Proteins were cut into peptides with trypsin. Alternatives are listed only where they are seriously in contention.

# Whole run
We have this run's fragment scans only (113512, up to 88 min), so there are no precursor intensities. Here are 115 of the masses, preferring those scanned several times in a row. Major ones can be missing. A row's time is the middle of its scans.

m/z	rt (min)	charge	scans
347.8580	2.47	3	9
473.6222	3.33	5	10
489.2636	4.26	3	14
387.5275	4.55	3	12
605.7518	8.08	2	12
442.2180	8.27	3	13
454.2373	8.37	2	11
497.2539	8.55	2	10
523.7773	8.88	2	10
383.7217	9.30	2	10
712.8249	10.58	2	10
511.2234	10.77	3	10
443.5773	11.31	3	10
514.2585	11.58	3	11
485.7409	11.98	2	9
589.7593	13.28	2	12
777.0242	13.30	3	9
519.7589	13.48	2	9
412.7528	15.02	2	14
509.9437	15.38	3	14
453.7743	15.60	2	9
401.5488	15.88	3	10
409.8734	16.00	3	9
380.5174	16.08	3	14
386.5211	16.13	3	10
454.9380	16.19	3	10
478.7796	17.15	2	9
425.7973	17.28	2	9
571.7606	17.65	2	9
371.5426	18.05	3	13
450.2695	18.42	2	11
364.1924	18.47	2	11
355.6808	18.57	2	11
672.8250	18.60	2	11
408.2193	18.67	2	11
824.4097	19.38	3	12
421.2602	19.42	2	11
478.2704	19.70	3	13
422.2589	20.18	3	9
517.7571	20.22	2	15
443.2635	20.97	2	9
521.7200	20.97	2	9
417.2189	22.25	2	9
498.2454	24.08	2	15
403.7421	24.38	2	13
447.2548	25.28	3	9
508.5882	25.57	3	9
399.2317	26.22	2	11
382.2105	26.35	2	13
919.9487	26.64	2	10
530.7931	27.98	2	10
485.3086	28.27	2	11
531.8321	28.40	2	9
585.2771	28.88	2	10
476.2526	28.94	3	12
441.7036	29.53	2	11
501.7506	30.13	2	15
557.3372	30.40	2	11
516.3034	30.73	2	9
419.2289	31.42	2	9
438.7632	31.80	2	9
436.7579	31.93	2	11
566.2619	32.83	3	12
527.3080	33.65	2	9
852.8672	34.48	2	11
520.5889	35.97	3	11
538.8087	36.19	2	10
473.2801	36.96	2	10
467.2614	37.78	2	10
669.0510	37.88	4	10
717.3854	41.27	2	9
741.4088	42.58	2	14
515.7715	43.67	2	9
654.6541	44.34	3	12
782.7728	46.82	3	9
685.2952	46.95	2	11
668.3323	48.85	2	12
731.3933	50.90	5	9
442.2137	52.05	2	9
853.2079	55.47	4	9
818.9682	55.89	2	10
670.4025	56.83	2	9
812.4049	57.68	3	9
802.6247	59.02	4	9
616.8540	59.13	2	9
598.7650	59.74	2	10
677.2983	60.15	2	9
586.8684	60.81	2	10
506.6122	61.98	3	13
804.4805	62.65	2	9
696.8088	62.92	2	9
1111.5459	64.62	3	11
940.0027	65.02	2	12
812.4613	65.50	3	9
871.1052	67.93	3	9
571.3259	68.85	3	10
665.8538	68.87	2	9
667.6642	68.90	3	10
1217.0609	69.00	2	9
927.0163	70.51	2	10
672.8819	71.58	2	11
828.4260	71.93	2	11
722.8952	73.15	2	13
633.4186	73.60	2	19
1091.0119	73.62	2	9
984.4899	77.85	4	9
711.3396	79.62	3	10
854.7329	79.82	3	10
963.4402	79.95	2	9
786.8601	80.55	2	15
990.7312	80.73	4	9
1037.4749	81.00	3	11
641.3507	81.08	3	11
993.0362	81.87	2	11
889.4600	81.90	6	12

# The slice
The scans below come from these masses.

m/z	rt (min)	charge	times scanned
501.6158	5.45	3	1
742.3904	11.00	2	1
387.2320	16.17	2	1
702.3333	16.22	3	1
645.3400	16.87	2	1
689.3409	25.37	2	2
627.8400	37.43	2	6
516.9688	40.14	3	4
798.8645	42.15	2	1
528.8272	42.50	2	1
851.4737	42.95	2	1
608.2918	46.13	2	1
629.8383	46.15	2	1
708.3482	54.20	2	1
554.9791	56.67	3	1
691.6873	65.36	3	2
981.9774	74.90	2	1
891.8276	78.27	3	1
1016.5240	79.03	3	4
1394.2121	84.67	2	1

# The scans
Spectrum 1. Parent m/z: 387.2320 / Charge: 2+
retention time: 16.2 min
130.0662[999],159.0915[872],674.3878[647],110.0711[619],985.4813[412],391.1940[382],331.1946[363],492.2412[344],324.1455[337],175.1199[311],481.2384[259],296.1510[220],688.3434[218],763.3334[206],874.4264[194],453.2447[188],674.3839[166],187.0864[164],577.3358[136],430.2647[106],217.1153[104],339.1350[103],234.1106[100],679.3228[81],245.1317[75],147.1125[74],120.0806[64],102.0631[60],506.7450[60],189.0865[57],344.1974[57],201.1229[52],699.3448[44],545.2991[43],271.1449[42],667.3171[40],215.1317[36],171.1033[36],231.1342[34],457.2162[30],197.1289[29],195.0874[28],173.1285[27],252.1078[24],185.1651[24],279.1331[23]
Candidates, best first: {"VPFVPSK": "98%"}
Peak identities:
- 147.1125: y1
- 331.1946: y3
- 430.2647: y4
- 577.3358: y5
- 674.3878: y6
- 197.1289: b2
- 344.1974: b3
- 217.1153: y2-NH3
- 120.0806: immonium F

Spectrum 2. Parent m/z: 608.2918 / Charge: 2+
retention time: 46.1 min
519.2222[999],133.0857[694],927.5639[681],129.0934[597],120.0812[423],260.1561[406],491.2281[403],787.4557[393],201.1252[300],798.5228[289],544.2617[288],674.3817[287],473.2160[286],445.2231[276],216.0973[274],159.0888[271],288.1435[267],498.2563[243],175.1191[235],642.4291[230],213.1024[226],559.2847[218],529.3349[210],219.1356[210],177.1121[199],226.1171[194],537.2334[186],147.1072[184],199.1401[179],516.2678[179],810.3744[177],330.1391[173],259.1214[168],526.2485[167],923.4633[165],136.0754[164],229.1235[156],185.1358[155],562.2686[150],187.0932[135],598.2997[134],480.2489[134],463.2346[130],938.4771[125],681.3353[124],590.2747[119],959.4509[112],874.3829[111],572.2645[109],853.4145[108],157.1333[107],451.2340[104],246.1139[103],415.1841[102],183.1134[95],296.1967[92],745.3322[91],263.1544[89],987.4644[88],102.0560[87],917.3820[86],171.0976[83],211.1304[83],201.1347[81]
Candidates, best first: {"EVIEM[+15.9949]FFER": "90%"}
Peak identities:
- 175.1191: y1
- 451.2340: y3
- 598.2997: y4
- 745.3322: y5
- 874.3829: y6
- 987.4644: y7
- 681.3353: y5-CH4SO
- 923.4633: y7-CH4SO
- 102.0560: a1
- 201.1252: a2
- 120.0812: immonium F

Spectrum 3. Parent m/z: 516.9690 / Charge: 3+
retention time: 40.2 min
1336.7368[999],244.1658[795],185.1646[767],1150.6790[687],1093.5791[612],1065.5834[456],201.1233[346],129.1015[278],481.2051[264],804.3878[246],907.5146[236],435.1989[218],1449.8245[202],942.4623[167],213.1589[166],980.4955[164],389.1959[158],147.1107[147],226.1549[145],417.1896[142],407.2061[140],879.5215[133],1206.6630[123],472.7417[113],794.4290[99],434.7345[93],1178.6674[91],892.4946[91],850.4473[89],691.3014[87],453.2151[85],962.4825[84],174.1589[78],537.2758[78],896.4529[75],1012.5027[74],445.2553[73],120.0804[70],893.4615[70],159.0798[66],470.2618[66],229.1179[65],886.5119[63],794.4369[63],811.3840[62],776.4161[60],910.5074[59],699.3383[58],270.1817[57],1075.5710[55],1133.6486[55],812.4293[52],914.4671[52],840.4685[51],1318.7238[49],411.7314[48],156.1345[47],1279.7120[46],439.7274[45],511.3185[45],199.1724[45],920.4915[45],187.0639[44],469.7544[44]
Candidates, best first: {"VIGEPGRPWISLPK": "85%", "none of these": "15%"}
Peak identities:
- 147.1107: y1
- 244.1658: y2
- 1150.6790: y10
- 1279.7120: y11
- 1336.7368: y12
- 1449.8245: y13
- 213.1589: b2
- 270.1817: b3
- 129.1015: y1-H2O
- 226.1549: y2-H2O
- 1133.6486: y10-NH3
- 1318.7238: y12-H2O
- 185.1646: a2

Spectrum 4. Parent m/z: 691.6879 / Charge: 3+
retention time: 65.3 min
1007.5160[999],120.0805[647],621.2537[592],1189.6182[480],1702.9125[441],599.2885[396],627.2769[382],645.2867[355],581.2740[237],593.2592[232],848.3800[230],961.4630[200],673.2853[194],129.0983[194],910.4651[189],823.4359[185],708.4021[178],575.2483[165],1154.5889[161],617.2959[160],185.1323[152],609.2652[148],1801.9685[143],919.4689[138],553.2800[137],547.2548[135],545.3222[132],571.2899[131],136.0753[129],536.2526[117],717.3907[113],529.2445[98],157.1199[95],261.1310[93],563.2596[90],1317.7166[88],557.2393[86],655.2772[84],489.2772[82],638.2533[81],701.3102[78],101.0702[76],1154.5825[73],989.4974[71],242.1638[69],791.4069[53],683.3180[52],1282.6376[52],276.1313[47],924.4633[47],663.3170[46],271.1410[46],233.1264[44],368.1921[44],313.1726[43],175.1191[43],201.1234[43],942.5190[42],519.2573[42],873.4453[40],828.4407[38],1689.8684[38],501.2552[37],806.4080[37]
Candidates, best first: {"LAGAAPYFQFPSDYGISLR": "90%"}
Peak identities:
- 175.1191: y1
- 708.4021: y6
- 823.4359: y7
- 910.4651: y8
- 1007.5160: y9
- 1154.5825: y10
- 1282.6376: y11
- 791.4069: b8
- 919.4689: b9
- 806.4080: y7-NH3
- 989.4974: y9-H2O
- 271.1410: int(AGAA)
- 536.2526: int(PYFQ)
- 683.3180: int(PYFQF)
- 101.0702: immonium Q
- 120.0805: immonium F
- 136.0753: immonium Y

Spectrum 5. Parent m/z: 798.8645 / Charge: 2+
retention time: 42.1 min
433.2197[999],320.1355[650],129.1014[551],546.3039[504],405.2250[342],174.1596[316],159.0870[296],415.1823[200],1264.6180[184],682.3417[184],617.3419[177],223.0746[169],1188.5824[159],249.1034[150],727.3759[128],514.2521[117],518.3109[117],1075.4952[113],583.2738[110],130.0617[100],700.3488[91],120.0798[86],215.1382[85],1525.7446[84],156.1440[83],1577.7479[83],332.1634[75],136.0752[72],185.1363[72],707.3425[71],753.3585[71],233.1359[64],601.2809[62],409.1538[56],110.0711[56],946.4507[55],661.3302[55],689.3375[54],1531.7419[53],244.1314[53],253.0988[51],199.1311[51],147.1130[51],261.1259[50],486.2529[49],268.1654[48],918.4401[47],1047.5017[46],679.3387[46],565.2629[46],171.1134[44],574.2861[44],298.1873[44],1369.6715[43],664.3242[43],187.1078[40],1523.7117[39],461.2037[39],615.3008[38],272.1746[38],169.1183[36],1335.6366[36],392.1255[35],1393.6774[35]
Candidates, best first: {"IEEDKPYAELWM[+15.9949]G": "75%", "none of these": "25%"}
Peak identities:
- 223.0746: y2
- 409.1538: y3
- 615.3008: b5
- 946.4507: b8
- 1075.4952: b9
- 1188.5824: b10
- 918.4401: y8-CH4SO
- 215.1382: a2
- 1047.5017: a9
- 136.0752: immonium Y

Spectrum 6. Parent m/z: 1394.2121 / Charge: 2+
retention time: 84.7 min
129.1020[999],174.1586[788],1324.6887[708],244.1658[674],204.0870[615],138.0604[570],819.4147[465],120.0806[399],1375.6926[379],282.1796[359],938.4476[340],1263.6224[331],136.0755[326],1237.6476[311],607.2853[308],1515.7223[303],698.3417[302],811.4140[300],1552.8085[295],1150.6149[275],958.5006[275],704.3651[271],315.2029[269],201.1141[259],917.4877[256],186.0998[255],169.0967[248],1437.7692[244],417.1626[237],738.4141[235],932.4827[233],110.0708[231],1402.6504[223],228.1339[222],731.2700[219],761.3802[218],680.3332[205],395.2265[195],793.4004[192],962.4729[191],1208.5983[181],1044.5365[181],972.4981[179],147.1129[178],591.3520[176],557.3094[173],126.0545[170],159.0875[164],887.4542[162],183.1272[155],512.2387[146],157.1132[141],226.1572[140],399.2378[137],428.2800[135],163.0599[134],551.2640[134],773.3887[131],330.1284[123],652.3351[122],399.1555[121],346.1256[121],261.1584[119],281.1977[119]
Candidates, best first: {"LSEEAPALFQFDISSGNLQFYLAPK picked at isotope +2": "99%"}
Peak identities:
- 147.1129: y1
- 244.1658: y2
- 315.2029: y3
- 428.2800: y4
- 591.3520: y5
- 738.4141: y6
- 1150.6149: y10
- 1237.6476: y11
- 1324.6887: y12
- 1437.7692: y13
- 1552.8085: y14
- 1044.5365: y18^2
- 698.3417: b7
- 811.4140: b8
- 958.5006: b9
- 129.1020: y1-H2O
- 226.1572: y2-H2O
- 512.2387: b5-H2O
- 680.3332: b7-H2O
- 793.4004: b8-H2O
- 282.1796: int(PAL)
- 330.1284: int(EEA)
- 346.1256: int(SEE)
- 417.1626: int(SEEA)
- 557.3094: int(PALFQ)
- 120.0806: immonium F
- 136.0755: immonium Y

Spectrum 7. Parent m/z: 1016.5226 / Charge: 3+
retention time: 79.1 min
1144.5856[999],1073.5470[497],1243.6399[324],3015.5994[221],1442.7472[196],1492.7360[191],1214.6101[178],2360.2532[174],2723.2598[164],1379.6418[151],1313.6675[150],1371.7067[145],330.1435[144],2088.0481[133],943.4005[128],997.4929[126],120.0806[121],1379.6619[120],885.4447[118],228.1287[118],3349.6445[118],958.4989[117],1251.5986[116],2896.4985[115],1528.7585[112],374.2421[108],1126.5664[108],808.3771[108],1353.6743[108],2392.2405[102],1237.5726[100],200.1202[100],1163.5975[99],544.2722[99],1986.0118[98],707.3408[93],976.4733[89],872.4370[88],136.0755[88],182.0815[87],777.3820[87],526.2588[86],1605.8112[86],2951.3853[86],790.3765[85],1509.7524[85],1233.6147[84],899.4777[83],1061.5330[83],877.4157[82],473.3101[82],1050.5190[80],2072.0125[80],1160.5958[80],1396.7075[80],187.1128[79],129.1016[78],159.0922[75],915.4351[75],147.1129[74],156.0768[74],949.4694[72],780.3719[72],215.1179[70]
Candidates, best first: {"GSNALTYTSDQLQLLAQVAN[+0.9840]DELQVNIK": "80%", "GSNALTYTSDQLQLLAQVANDELQ[+0.9840]VNIK": "15%"}
The doubt is over which residue is modified.
Peak identities (top candidate):
- 147.1129: y1
- 374.2421: y3
- 473.3101: y4
- 1073.5470: y9
- 1144.5856: y10
- 1243.6399: y11
- 1371.7067: y12
- 1442.7472: y13
- 330.1435: b4
- 544.2722: b6
- 707.3408: b7
- 808.3771: b8
- 1251.5986: b12
- 1379.6418: b13
- 1492.7360: b14
- 1605.8112: b15
- 129.1016: y1-H2O
- 1126.5664: y10-H2O
- 1353.6743: y12-H2O
- 526.2588: b6-H2O
- 790.3765: b8-H2O
- 877.4157: b9-H2O
- 2072.0125: b20-H2O
- 136.0755: immonium Y

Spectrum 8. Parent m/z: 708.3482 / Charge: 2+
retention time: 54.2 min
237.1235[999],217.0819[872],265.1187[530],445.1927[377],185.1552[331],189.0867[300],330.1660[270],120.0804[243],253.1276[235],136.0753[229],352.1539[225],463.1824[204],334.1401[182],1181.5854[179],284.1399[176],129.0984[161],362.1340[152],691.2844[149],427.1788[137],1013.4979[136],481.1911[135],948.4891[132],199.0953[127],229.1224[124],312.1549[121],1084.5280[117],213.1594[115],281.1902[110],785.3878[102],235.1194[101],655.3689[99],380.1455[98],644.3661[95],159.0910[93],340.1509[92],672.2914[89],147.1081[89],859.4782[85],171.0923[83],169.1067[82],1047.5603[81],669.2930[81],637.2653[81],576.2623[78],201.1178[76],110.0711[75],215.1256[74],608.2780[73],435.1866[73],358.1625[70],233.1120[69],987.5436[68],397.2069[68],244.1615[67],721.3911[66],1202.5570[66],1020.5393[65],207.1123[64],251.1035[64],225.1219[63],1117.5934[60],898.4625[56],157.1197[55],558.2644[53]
Candidates, best first: {"FSPADIIM[+15.9949]FSGSK": "90%"}
Peak identities:
- 672.2914: y6
- 785.3878: y7
- 898.4625: y8
- 1013.4979: y9
- 1084.5280: y10
- 1181.5854: y11
- 1020.5393: y10-CH4SO
- 207.1123: a2
- 120.0804: immonium F

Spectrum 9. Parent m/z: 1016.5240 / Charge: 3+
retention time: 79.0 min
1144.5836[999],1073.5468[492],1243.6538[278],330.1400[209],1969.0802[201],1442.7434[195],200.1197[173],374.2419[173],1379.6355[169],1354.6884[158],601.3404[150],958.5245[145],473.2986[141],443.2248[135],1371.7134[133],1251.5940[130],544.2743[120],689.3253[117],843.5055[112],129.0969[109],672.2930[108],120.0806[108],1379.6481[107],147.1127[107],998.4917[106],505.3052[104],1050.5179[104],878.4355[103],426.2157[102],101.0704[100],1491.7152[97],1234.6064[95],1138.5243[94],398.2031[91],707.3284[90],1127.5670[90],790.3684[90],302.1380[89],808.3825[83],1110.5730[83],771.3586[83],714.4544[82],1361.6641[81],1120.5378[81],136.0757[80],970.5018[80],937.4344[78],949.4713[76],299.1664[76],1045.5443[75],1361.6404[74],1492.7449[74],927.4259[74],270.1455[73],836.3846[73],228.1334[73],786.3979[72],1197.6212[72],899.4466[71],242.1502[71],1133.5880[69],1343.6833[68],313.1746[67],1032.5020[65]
Candidates, best first: {"GSNALTYTSDQLQLLAQVAN[+0.9840]DELQVNIK": "99%"}
Peak identities:
- 147.1127: y1
- 374.2419: y3
- 714.4544: y6
- 843.5055: y7
- 958.5245: y8
- 1073.5468: y9
- 1144.5836: y10
- 1243.6538: y11
- 1371.7134: y12
- 1442.7434: y13
- 330.1400: b4
- 443.2248: b5
- 544.2743: b6
- 707.3284: b7
- 808.3825: b8
- 1251.5940: b12
- 1379.6481: b13
- 1492.7449: b14
- 1127.5670: y10-NH3
- 1354.6884: y12-NH3
- 689.3253: b7-H2O
- 790.3684: b8-H2O
- 1361.6404: b13-H2O
- 228.1334: int(QV)
- 242.1502: int(QL)
- 101.0704: immonium Q
- 136.0757: immonium Y

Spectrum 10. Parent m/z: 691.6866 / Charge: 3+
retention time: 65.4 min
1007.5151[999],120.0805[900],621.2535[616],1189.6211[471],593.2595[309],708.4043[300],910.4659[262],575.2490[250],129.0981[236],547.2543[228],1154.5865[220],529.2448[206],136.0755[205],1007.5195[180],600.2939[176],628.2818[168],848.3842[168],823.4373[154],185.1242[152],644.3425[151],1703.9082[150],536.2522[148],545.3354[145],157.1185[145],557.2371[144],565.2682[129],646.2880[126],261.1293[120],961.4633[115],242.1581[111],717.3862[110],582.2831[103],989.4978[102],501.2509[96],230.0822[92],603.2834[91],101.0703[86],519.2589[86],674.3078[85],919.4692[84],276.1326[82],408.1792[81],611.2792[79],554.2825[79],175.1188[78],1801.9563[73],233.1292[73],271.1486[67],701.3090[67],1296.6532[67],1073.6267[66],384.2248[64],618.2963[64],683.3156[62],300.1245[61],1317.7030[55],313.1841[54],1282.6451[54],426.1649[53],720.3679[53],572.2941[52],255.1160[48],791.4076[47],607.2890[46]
Same precursor as scan 4 and at about the same time. Recurring here: that scan's b9, y1, y6, y7, y8, y9, y10 and y11.
Candidates, best first: {"LAGAAPYFQFPSDYGISLR": "99%"}
Peak identities:
- 175.1188: y1
- 545.3354: y5
- 708.4043: y6
- 823.4373: y7
- 910.4659: y8
- 1007.5151: y9
- 1154.5865: y10
- 1282.6451: y11
- 313.1841: b4
- 384.2248: b5
- 644.3425: b7
- 791.4076: b8
- 919.4692: b9
- 989.4978: y9-H2O
- 536.2522: int(PYFQ)
- 683.3156: int(PYFQF)
- 101.0703: immonium Q
- 120.0805: immonium F
- 136.0755: immonium Y

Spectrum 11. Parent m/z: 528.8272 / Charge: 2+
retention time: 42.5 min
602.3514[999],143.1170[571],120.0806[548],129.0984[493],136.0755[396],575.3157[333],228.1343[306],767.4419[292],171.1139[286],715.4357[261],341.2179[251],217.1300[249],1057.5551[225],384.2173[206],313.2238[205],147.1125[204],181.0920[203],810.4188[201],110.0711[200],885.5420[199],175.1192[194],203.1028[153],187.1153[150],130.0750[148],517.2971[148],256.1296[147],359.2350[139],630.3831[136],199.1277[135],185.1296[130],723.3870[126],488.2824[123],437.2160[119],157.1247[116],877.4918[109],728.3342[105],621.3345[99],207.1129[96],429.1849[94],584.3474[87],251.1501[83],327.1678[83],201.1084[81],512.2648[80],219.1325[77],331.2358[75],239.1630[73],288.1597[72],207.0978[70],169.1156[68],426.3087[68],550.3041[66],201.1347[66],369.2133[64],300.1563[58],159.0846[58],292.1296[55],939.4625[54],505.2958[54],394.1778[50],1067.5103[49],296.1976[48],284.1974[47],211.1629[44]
Candidates, best first: {"GLGLIPGTLSK picked at isotope +1": "99%"}
Peak identities:
- 147.1125: y1
- 505.2958: y5
- 602.3514: y6
- 715.4357: y7
- 885.5420: y9
- 171.1139: b2
- 228.1343: b3
- 341.2179: b4
- 584.3474: y6-H2O
- 143.1170: a2
- 313.2238: a4
- 256.1296: int(PGT)
- 284.1974: int(LGL)
- 369.2133: int(IPGT)

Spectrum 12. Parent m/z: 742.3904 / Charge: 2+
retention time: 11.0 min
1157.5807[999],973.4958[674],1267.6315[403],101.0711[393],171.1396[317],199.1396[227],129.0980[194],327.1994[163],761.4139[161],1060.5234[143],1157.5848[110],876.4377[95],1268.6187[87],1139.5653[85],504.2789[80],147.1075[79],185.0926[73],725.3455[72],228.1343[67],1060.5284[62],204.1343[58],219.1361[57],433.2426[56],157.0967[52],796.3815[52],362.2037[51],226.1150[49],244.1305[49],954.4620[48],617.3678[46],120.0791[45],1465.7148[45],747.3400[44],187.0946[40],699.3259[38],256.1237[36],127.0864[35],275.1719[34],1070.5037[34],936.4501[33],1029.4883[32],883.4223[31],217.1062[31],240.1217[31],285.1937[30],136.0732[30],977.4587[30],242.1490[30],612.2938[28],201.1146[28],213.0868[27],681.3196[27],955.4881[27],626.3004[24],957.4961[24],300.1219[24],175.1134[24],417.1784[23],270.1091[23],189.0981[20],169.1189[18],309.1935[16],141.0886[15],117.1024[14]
Candidates, best first: {"VVQPSPDGSLAASAGK": "99%"}
Peak identities:
- 204.1343: y2
- 275.1719: y3
- 362.2037: y4
- 433.2426: y5
- 504.2789: y6
- 617.3678: y7
- 761.4139: y9
- 876.4377: y10
- 973.4958: y11
- 1060.5284: y12
- 1157.5807: y13
- 327.1994: b3
- 955.4881: y11-H2O
- 1139.5653: y13-H2O
- 1267.6315: y14-H2O
- 1268.6187: y14-NH3
- 309.1935: b3-H2O
- 157.0967: int(PS-CO)
- 185.0926: int(PS)
- 213.0868: int(PD)
- 228.1343: int(VQ)
- 270.1091: int(PDG)
- 300.1219: int(SPD)
- 101.0711: immonium Q

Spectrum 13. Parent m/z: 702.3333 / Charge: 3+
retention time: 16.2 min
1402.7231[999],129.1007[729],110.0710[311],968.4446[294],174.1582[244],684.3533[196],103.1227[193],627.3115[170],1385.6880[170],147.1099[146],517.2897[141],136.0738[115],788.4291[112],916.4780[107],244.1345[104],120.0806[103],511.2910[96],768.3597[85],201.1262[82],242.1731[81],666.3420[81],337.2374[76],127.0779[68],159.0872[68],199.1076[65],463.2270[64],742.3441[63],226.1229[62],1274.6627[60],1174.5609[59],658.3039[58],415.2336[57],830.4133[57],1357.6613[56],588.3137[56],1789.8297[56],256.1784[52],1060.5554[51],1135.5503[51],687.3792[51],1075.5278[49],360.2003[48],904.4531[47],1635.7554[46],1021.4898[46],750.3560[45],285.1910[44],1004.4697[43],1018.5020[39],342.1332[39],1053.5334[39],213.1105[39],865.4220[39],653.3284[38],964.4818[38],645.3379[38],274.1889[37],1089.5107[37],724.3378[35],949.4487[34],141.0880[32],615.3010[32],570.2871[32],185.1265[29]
Candidates, best first: {"KDYIM[+15.9949]TPVGNPEDPDGPNK picked at isotope +2": "99%"}
Peak identities:
- 147.1099: y1
- 415.2336: y4
- 627.3115: y6
- 742.3441: y7
- 968.4446: y9
- 768.3597: b6
- 865.4220: b7
- 964.4818: b8
- 1021.4898: b9
- 1135.5503: b10
- 724.3378: y7-H2O
- 226.1229: b2-H2O
- 750.3560: b6-H2O
- 1004.4697: b9-NH3
- 136.0738: immonium Y

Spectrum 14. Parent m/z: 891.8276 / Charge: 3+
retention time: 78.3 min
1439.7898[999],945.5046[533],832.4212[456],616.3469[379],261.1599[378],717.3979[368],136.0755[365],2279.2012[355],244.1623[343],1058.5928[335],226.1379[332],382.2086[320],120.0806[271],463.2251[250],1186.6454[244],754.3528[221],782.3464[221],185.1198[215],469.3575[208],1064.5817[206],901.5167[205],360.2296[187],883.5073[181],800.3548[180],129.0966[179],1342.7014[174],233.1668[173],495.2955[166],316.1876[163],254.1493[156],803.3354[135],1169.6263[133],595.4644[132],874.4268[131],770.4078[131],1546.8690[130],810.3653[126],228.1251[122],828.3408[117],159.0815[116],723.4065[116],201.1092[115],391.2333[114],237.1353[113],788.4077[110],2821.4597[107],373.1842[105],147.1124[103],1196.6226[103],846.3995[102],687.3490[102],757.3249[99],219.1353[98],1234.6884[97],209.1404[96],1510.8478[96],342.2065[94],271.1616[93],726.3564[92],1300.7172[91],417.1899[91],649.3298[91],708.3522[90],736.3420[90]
Candidates, best first: {"FLVVGGAGSLYVAPGVQLIDTPQFPK": "99%"}
Peak identities:
- 147.1124: y1
- 244.1623: y2
- 391.2333: y3
- 616.3469: y5
- 717.3979: y6
- 832.4212: y7
- 945.5046: y8
- 1058.5928: y9
- 1186.6454: y10
- 1439.7898: y13
- 1510.8478: y14
- 261.1599: b2
- 360.2296: b3
- 901.5167: b10
- 1064.5817: b11
- 1234.6884: b13
- 1169.6263: y10-NH3
- 883.5073: b10-H2O
- 233.1668: a2
- 254.1493: int(PGV)
- 382.2086: int(PGVQ)
- 495.2955: int(PGVQL)
- 120.0806: immonium F
- 136.0755: immonium Y

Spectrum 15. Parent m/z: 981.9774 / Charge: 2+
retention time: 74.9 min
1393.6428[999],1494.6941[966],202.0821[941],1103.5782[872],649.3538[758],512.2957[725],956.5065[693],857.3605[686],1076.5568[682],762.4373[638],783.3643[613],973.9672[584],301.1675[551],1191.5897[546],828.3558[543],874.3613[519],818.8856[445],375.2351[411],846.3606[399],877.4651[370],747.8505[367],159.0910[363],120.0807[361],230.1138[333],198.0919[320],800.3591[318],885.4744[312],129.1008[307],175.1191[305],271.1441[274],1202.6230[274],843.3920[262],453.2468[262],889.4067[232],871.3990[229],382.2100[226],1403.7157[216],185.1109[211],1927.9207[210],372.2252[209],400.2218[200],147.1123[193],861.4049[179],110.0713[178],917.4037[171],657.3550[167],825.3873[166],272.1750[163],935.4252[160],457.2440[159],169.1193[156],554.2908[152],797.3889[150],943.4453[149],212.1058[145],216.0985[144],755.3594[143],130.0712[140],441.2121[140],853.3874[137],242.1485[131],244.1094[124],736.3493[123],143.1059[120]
Candidates, best first: {"GTGLAATAEDAQDIHHSIR": "90%"}
Peak identities:
- 175.1191: y1
- 375.2351: y3
- 512.2957: y4
- 649.3538: y5
- 762.4373: y6
- 877.4651: y7
- 1076.5568: y9
- 1191.5897: y10
- 216.0985: b3
- 400.2218: b5
- 382.2100: b5-H2O
- 453.2468: b6-H2O
- 554.2908: b7-H2O
- 372.2252: a5
- 242.1485: int(GLA)
- 110.0713: immonium H

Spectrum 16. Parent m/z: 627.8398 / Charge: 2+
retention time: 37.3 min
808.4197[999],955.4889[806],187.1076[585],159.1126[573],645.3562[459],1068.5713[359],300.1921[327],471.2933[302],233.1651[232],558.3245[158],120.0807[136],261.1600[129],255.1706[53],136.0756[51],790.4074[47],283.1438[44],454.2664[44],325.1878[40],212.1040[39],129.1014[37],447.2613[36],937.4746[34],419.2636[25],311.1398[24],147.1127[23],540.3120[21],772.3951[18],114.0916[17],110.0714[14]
Candidates, best first: {"SVLFYSSPNLK": "99%"}
Peak identities:
- 147.1127: y1
- 471.2933: y4
- 558.3245: y5
- 645.3562: y6
- 808.4197: y7
- 955.4889: y8
- 1068.5713: y9
- 187.1076: b2
- 300.1921: b3
- 447.2613: b4
- 129.1014: y1-H2O
- 454.2664: y4-NH3
- 540.3120: y5-H2O
- 790.4074: y7-H2O
- 937.4746: y8-H2O
- 159.1126: a2
- 419.2636: a4
- 212.1040: int(PN)
- 233.1651: int(LF-CO)
- 261.1600: int(LF)
- 283.1438: int(FY-CO)
- 311.1398: int(FY)
- 325.1878: int(PNL)
- 120.0807: immonium F
- 136.0756: immonium Y

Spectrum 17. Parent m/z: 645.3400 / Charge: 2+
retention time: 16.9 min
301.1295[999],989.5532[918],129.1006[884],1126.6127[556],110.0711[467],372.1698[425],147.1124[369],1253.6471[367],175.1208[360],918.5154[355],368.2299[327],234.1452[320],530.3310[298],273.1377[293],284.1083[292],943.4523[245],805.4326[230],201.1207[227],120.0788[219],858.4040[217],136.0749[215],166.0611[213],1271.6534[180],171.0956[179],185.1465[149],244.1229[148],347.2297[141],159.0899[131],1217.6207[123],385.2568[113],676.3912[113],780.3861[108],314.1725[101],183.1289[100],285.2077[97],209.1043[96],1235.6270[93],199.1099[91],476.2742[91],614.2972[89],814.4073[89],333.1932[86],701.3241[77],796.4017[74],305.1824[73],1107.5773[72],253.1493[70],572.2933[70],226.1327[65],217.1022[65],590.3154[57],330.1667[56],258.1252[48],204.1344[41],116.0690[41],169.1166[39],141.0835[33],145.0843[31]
Candidates, best first: {"YHAIESLEISK": "99%"}
Peak identities:
- 147.1124: y1
- 234.1452: y2
- 347.2297: y3
- 476.2742: y4
- 676.3912: y6
- 805.4326: y7
- 918.5154: y8
- 989.5532: y9
- 1126.6127: y10
- 301.1295: b2
- 372.1698: b3
- 614.2972: b5
- 701.3241: b6
- 814.4073: b7
- 943.4523: b8
- 572.2933: b10^2
- 796.4017: b7-H2O
- 273.1377: a2
- 209.1043: int(HA)
- 314.1725: int(AIE)
- 330.1667: int(IES)
- 110.0711: immonium H
- 136.0749: immonium Y

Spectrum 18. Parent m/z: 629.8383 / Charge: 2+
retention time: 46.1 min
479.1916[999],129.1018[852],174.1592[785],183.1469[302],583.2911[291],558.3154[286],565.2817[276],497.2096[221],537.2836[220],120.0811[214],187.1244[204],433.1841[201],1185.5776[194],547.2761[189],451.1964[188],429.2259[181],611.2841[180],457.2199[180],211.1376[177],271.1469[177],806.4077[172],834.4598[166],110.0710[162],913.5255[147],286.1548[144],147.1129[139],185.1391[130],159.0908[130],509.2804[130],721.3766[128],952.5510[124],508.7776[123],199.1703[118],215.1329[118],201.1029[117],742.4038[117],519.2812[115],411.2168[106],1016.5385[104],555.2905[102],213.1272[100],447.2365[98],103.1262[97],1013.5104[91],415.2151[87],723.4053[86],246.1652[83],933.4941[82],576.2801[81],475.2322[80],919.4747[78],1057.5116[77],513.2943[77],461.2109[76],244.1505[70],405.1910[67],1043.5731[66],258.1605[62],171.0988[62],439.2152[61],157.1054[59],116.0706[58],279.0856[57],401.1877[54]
Candidates, best first: unassigned

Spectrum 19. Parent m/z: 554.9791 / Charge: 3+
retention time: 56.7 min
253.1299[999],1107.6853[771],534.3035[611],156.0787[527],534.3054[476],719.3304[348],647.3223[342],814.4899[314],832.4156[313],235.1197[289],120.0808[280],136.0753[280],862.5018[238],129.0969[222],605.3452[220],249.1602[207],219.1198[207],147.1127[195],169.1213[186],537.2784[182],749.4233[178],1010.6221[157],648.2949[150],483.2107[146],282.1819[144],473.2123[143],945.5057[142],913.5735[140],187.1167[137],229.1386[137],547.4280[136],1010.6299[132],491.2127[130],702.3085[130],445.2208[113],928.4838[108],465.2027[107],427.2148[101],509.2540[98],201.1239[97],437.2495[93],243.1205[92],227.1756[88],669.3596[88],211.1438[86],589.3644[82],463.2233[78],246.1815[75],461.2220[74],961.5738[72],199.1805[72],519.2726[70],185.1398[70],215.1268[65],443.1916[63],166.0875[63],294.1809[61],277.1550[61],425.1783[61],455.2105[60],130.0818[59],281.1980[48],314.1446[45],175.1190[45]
Candidates, best first: {"YIENQALLLAPIAPH": "99%"}
Peak identities:
- 156.0787: y1
- 253.1299: y2
- 437.2495: y4
- 534.3035: y5
- 605.3452: y6
- 277.1550: b2
- 648.2949: b5
- 719.3304: b6
- 832.4156: b7
- 945.5057: b8
- 235.1197: y2-H2O
- 702.3085: b6-NH3
- 928.4838: b8-NH3
- 249.1602: a2
- 282.1819: int(LAP)
- 314.1446: int(NQA)
- 443.1916: int(ENQA)
- 136.0753: immonium Y

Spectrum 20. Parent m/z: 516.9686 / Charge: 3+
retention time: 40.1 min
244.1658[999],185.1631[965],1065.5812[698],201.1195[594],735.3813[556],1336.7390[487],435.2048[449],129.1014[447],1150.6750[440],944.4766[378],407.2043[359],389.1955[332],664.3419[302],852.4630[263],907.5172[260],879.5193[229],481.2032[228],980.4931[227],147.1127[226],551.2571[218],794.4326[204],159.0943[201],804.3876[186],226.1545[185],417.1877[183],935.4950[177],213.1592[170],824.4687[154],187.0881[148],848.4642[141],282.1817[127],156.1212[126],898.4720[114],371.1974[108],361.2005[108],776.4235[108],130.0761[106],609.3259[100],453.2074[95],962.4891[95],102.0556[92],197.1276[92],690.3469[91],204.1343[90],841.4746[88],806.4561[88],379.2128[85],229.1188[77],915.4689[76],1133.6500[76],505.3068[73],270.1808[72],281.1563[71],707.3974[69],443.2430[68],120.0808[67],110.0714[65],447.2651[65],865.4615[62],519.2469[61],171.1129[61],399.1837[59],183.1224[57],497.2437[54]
Same precursor as scan 3 and at about the same time. Shared peaks include that scan's b2, b3, y1, y2, y10 and y12.
Candidates, best first: {"VIGEPGRPWISLPK": "80%", "none of these": "20%"}
Peak identities:
- 147.1127: y1
- 244.1658: y2
- 1150.6750: y10
- 1336.7390: y12
- 213.1592: b2
- 270.1808: b3
- 806.4561: b8
- 129.1014: y1-H2O
- 226.1545: y2-H2O
- 1133.6500: y10-NH3
- 185.1631: a2
- 707.3974: int(PGRPWI)
- 102.0556: immonium E
- 159.0943: immonium W

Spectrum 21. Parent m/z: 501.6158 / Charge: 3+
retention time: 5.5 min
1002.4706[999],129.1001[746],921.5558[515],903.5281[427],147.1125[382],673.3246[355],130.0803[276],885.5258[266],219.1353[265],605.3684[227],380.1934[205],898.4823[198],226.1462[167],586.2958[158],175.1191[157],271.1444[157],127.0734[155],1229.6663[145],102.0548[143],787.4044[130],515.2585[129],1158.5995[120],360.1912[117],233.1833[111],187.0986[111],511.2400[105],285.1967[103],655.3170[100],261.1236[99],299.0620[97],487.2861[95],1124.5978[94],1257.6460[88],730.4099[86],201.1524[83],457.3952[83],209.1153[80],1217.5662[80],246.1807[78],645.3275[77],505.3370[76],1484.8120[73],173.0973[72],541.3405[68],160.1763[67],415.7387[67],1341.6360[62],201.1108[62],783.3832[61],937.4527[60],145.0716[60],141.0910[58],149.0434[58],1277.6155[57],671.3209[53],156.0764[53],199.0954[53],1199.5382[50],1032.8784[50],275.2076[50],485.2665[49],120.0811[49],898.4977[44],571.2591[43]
Candidates, best first: {"TRQEASPKPYVVK": "99%"}
Peak identities:
- 147.1125: y1
- 246.1807: y2
- 605.3684: y5
- 515.2585: b4
- 586.2958: b5
- 673.3246: b6
- 898.4823: b8
- 1158.5995: b10
- 1257.6460: b11
- 655.3170: b6-H2O
- 1229.6663: a11
- 102.0548: immonium E

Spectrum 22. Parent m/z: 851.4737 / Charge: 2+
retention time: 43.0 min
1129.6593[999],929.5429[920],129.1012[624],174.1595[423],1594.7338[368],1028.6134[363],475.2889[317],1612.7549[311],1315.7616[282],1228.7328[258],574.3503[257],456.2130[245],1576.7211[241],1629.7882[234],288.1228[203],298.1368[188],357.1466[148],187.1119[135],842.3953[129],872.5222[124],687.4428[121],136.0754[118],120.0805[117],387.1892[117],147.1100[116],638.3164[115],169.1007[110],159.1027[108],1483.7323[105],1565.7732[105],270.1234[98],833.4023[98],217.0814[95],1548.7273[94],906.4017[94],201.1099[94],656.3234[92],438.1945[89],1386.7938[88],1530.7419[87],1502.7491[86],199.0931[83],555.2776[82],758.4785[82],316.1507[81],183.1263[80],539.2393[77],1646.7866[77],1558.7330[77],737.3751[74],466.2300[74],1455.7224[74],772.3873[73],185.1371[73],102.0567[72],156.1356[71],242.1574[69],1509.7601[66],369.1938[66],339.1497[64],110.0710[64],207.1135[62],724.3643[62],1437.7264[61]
Candidates, best first: {"VSEASVTVGNAIVSQIK": "99%"}
Peak identities:
- 475.2889: y4
- 687.4428: y6
- 758.4785: y7
- 872.5222: y8
- 929.5429: y9
- 1028.6134: y10
- 1129.6593: y11
- 1228.7328: y12
- 1315.7616: y13
- 1386.7938: y14
- 316.1507: b3
- 387.1892: b4
- 129.1012: y1-H2O
- 298.1368: b3-H2O
- 456.2130: b5-H2O
- 555.2776: b6-H2O
- 656.3234: b7-H2O
- 217.0814: int(SE)
- 102.0567: immonium E

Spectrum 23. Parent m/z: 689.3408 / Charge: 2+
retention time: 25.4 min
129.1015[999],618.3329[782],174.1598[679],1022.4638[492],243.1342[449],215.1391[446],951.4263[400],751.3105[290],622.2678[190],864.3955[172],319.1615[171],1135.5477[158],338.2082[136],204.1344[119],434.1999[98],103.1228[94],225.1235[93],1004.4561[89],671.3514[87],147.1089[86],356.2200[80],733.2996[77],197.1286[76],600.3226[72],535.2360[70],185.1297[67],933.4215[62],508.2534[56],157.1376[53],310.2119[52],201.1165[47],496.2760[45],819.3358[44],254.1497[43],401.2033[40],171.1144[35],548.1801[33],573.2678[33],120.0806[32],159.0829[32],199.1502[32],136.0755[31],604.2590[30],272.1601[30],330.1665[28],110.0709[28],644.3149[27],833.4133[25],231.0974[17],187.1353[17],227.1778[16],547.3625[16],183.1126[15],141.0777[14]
Candidates, best first: {"ELIASIESTDN[+0.9840]GK": "99%"}
Peak identities:
- 204.1344: y2
- 319.1615: y3
- 535.2360: y5
- 622.2678: y6
- 751.3105: y7
- 864.3955: y8
- 951.4263: y9
- 1022.4638: y10
- 1135.5477: y11
- 243.1342: b2
- 356.2200: b3
- 129.1015: y1-H2O
- 604.2590: y6-H2O
- 733.2996: y7-H2O
- 933.4215: y9-H2O
- 1004.4561: y10-H2O
- 225.1235: b2-H2O
- 338.2082: b3-H2O
- 496.2760: b5-H2O
- 215.1391: a2
- 185.1297: int(IA)
- 227.1778: int(LI)
- 254.1497: int(IAS-H2O)
- 272.1601: int(IAS)
- 330.1665: int(SIE)
- 401.2033: int(ASIE)

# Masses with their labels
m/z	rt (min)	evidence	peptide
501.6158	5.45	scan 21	TRQEASPKPYVVK
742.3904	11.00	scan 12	VVQPSPDGSLAASAGK
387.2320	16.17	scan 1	VPFVPSK
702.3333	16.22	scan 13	KDYIM[+15.9949]TPVGNPEDPDGPNK picked at isotope +2
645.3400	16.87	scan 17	YHAIESLEISK
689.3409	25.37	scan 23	ELIASIESTDN[+0.9840]GK
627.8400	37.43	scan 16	SVLFYSSPNLK
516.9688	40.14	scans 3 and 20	VIGEPGRPWISLPK
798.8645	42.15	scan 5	IEEDKPYAELWM[+15.9949]G (uncertain)
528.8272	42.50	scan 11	GLGLIPGTLSK picked at isotope +1
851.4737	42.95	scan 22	VSEASVTVGNAIVSQIK
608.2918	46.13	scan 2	EVIEM[+15.9949]FFER
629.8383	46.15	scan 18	no label
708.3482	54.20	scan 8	FSPADIIM[+15.9949]FSGSK
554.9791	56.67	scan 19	YIENQALLLAPIAPH
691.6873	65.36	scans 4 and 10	LAGAAPYFQFPSDYGISLR
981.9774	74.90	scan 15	GTGLAATAEDAQDIHHSIR
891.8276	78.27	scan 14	FLVVGGAGSLYVAPGVQLIDTPQFPK
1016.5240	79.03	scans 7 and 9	GSNALTYTSDQLQLLAQVAN[+0.9840]DELQVNIK
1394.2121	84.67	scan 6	LSEEAPALFQFDISSGNLQFYLAPK picked at isotope +2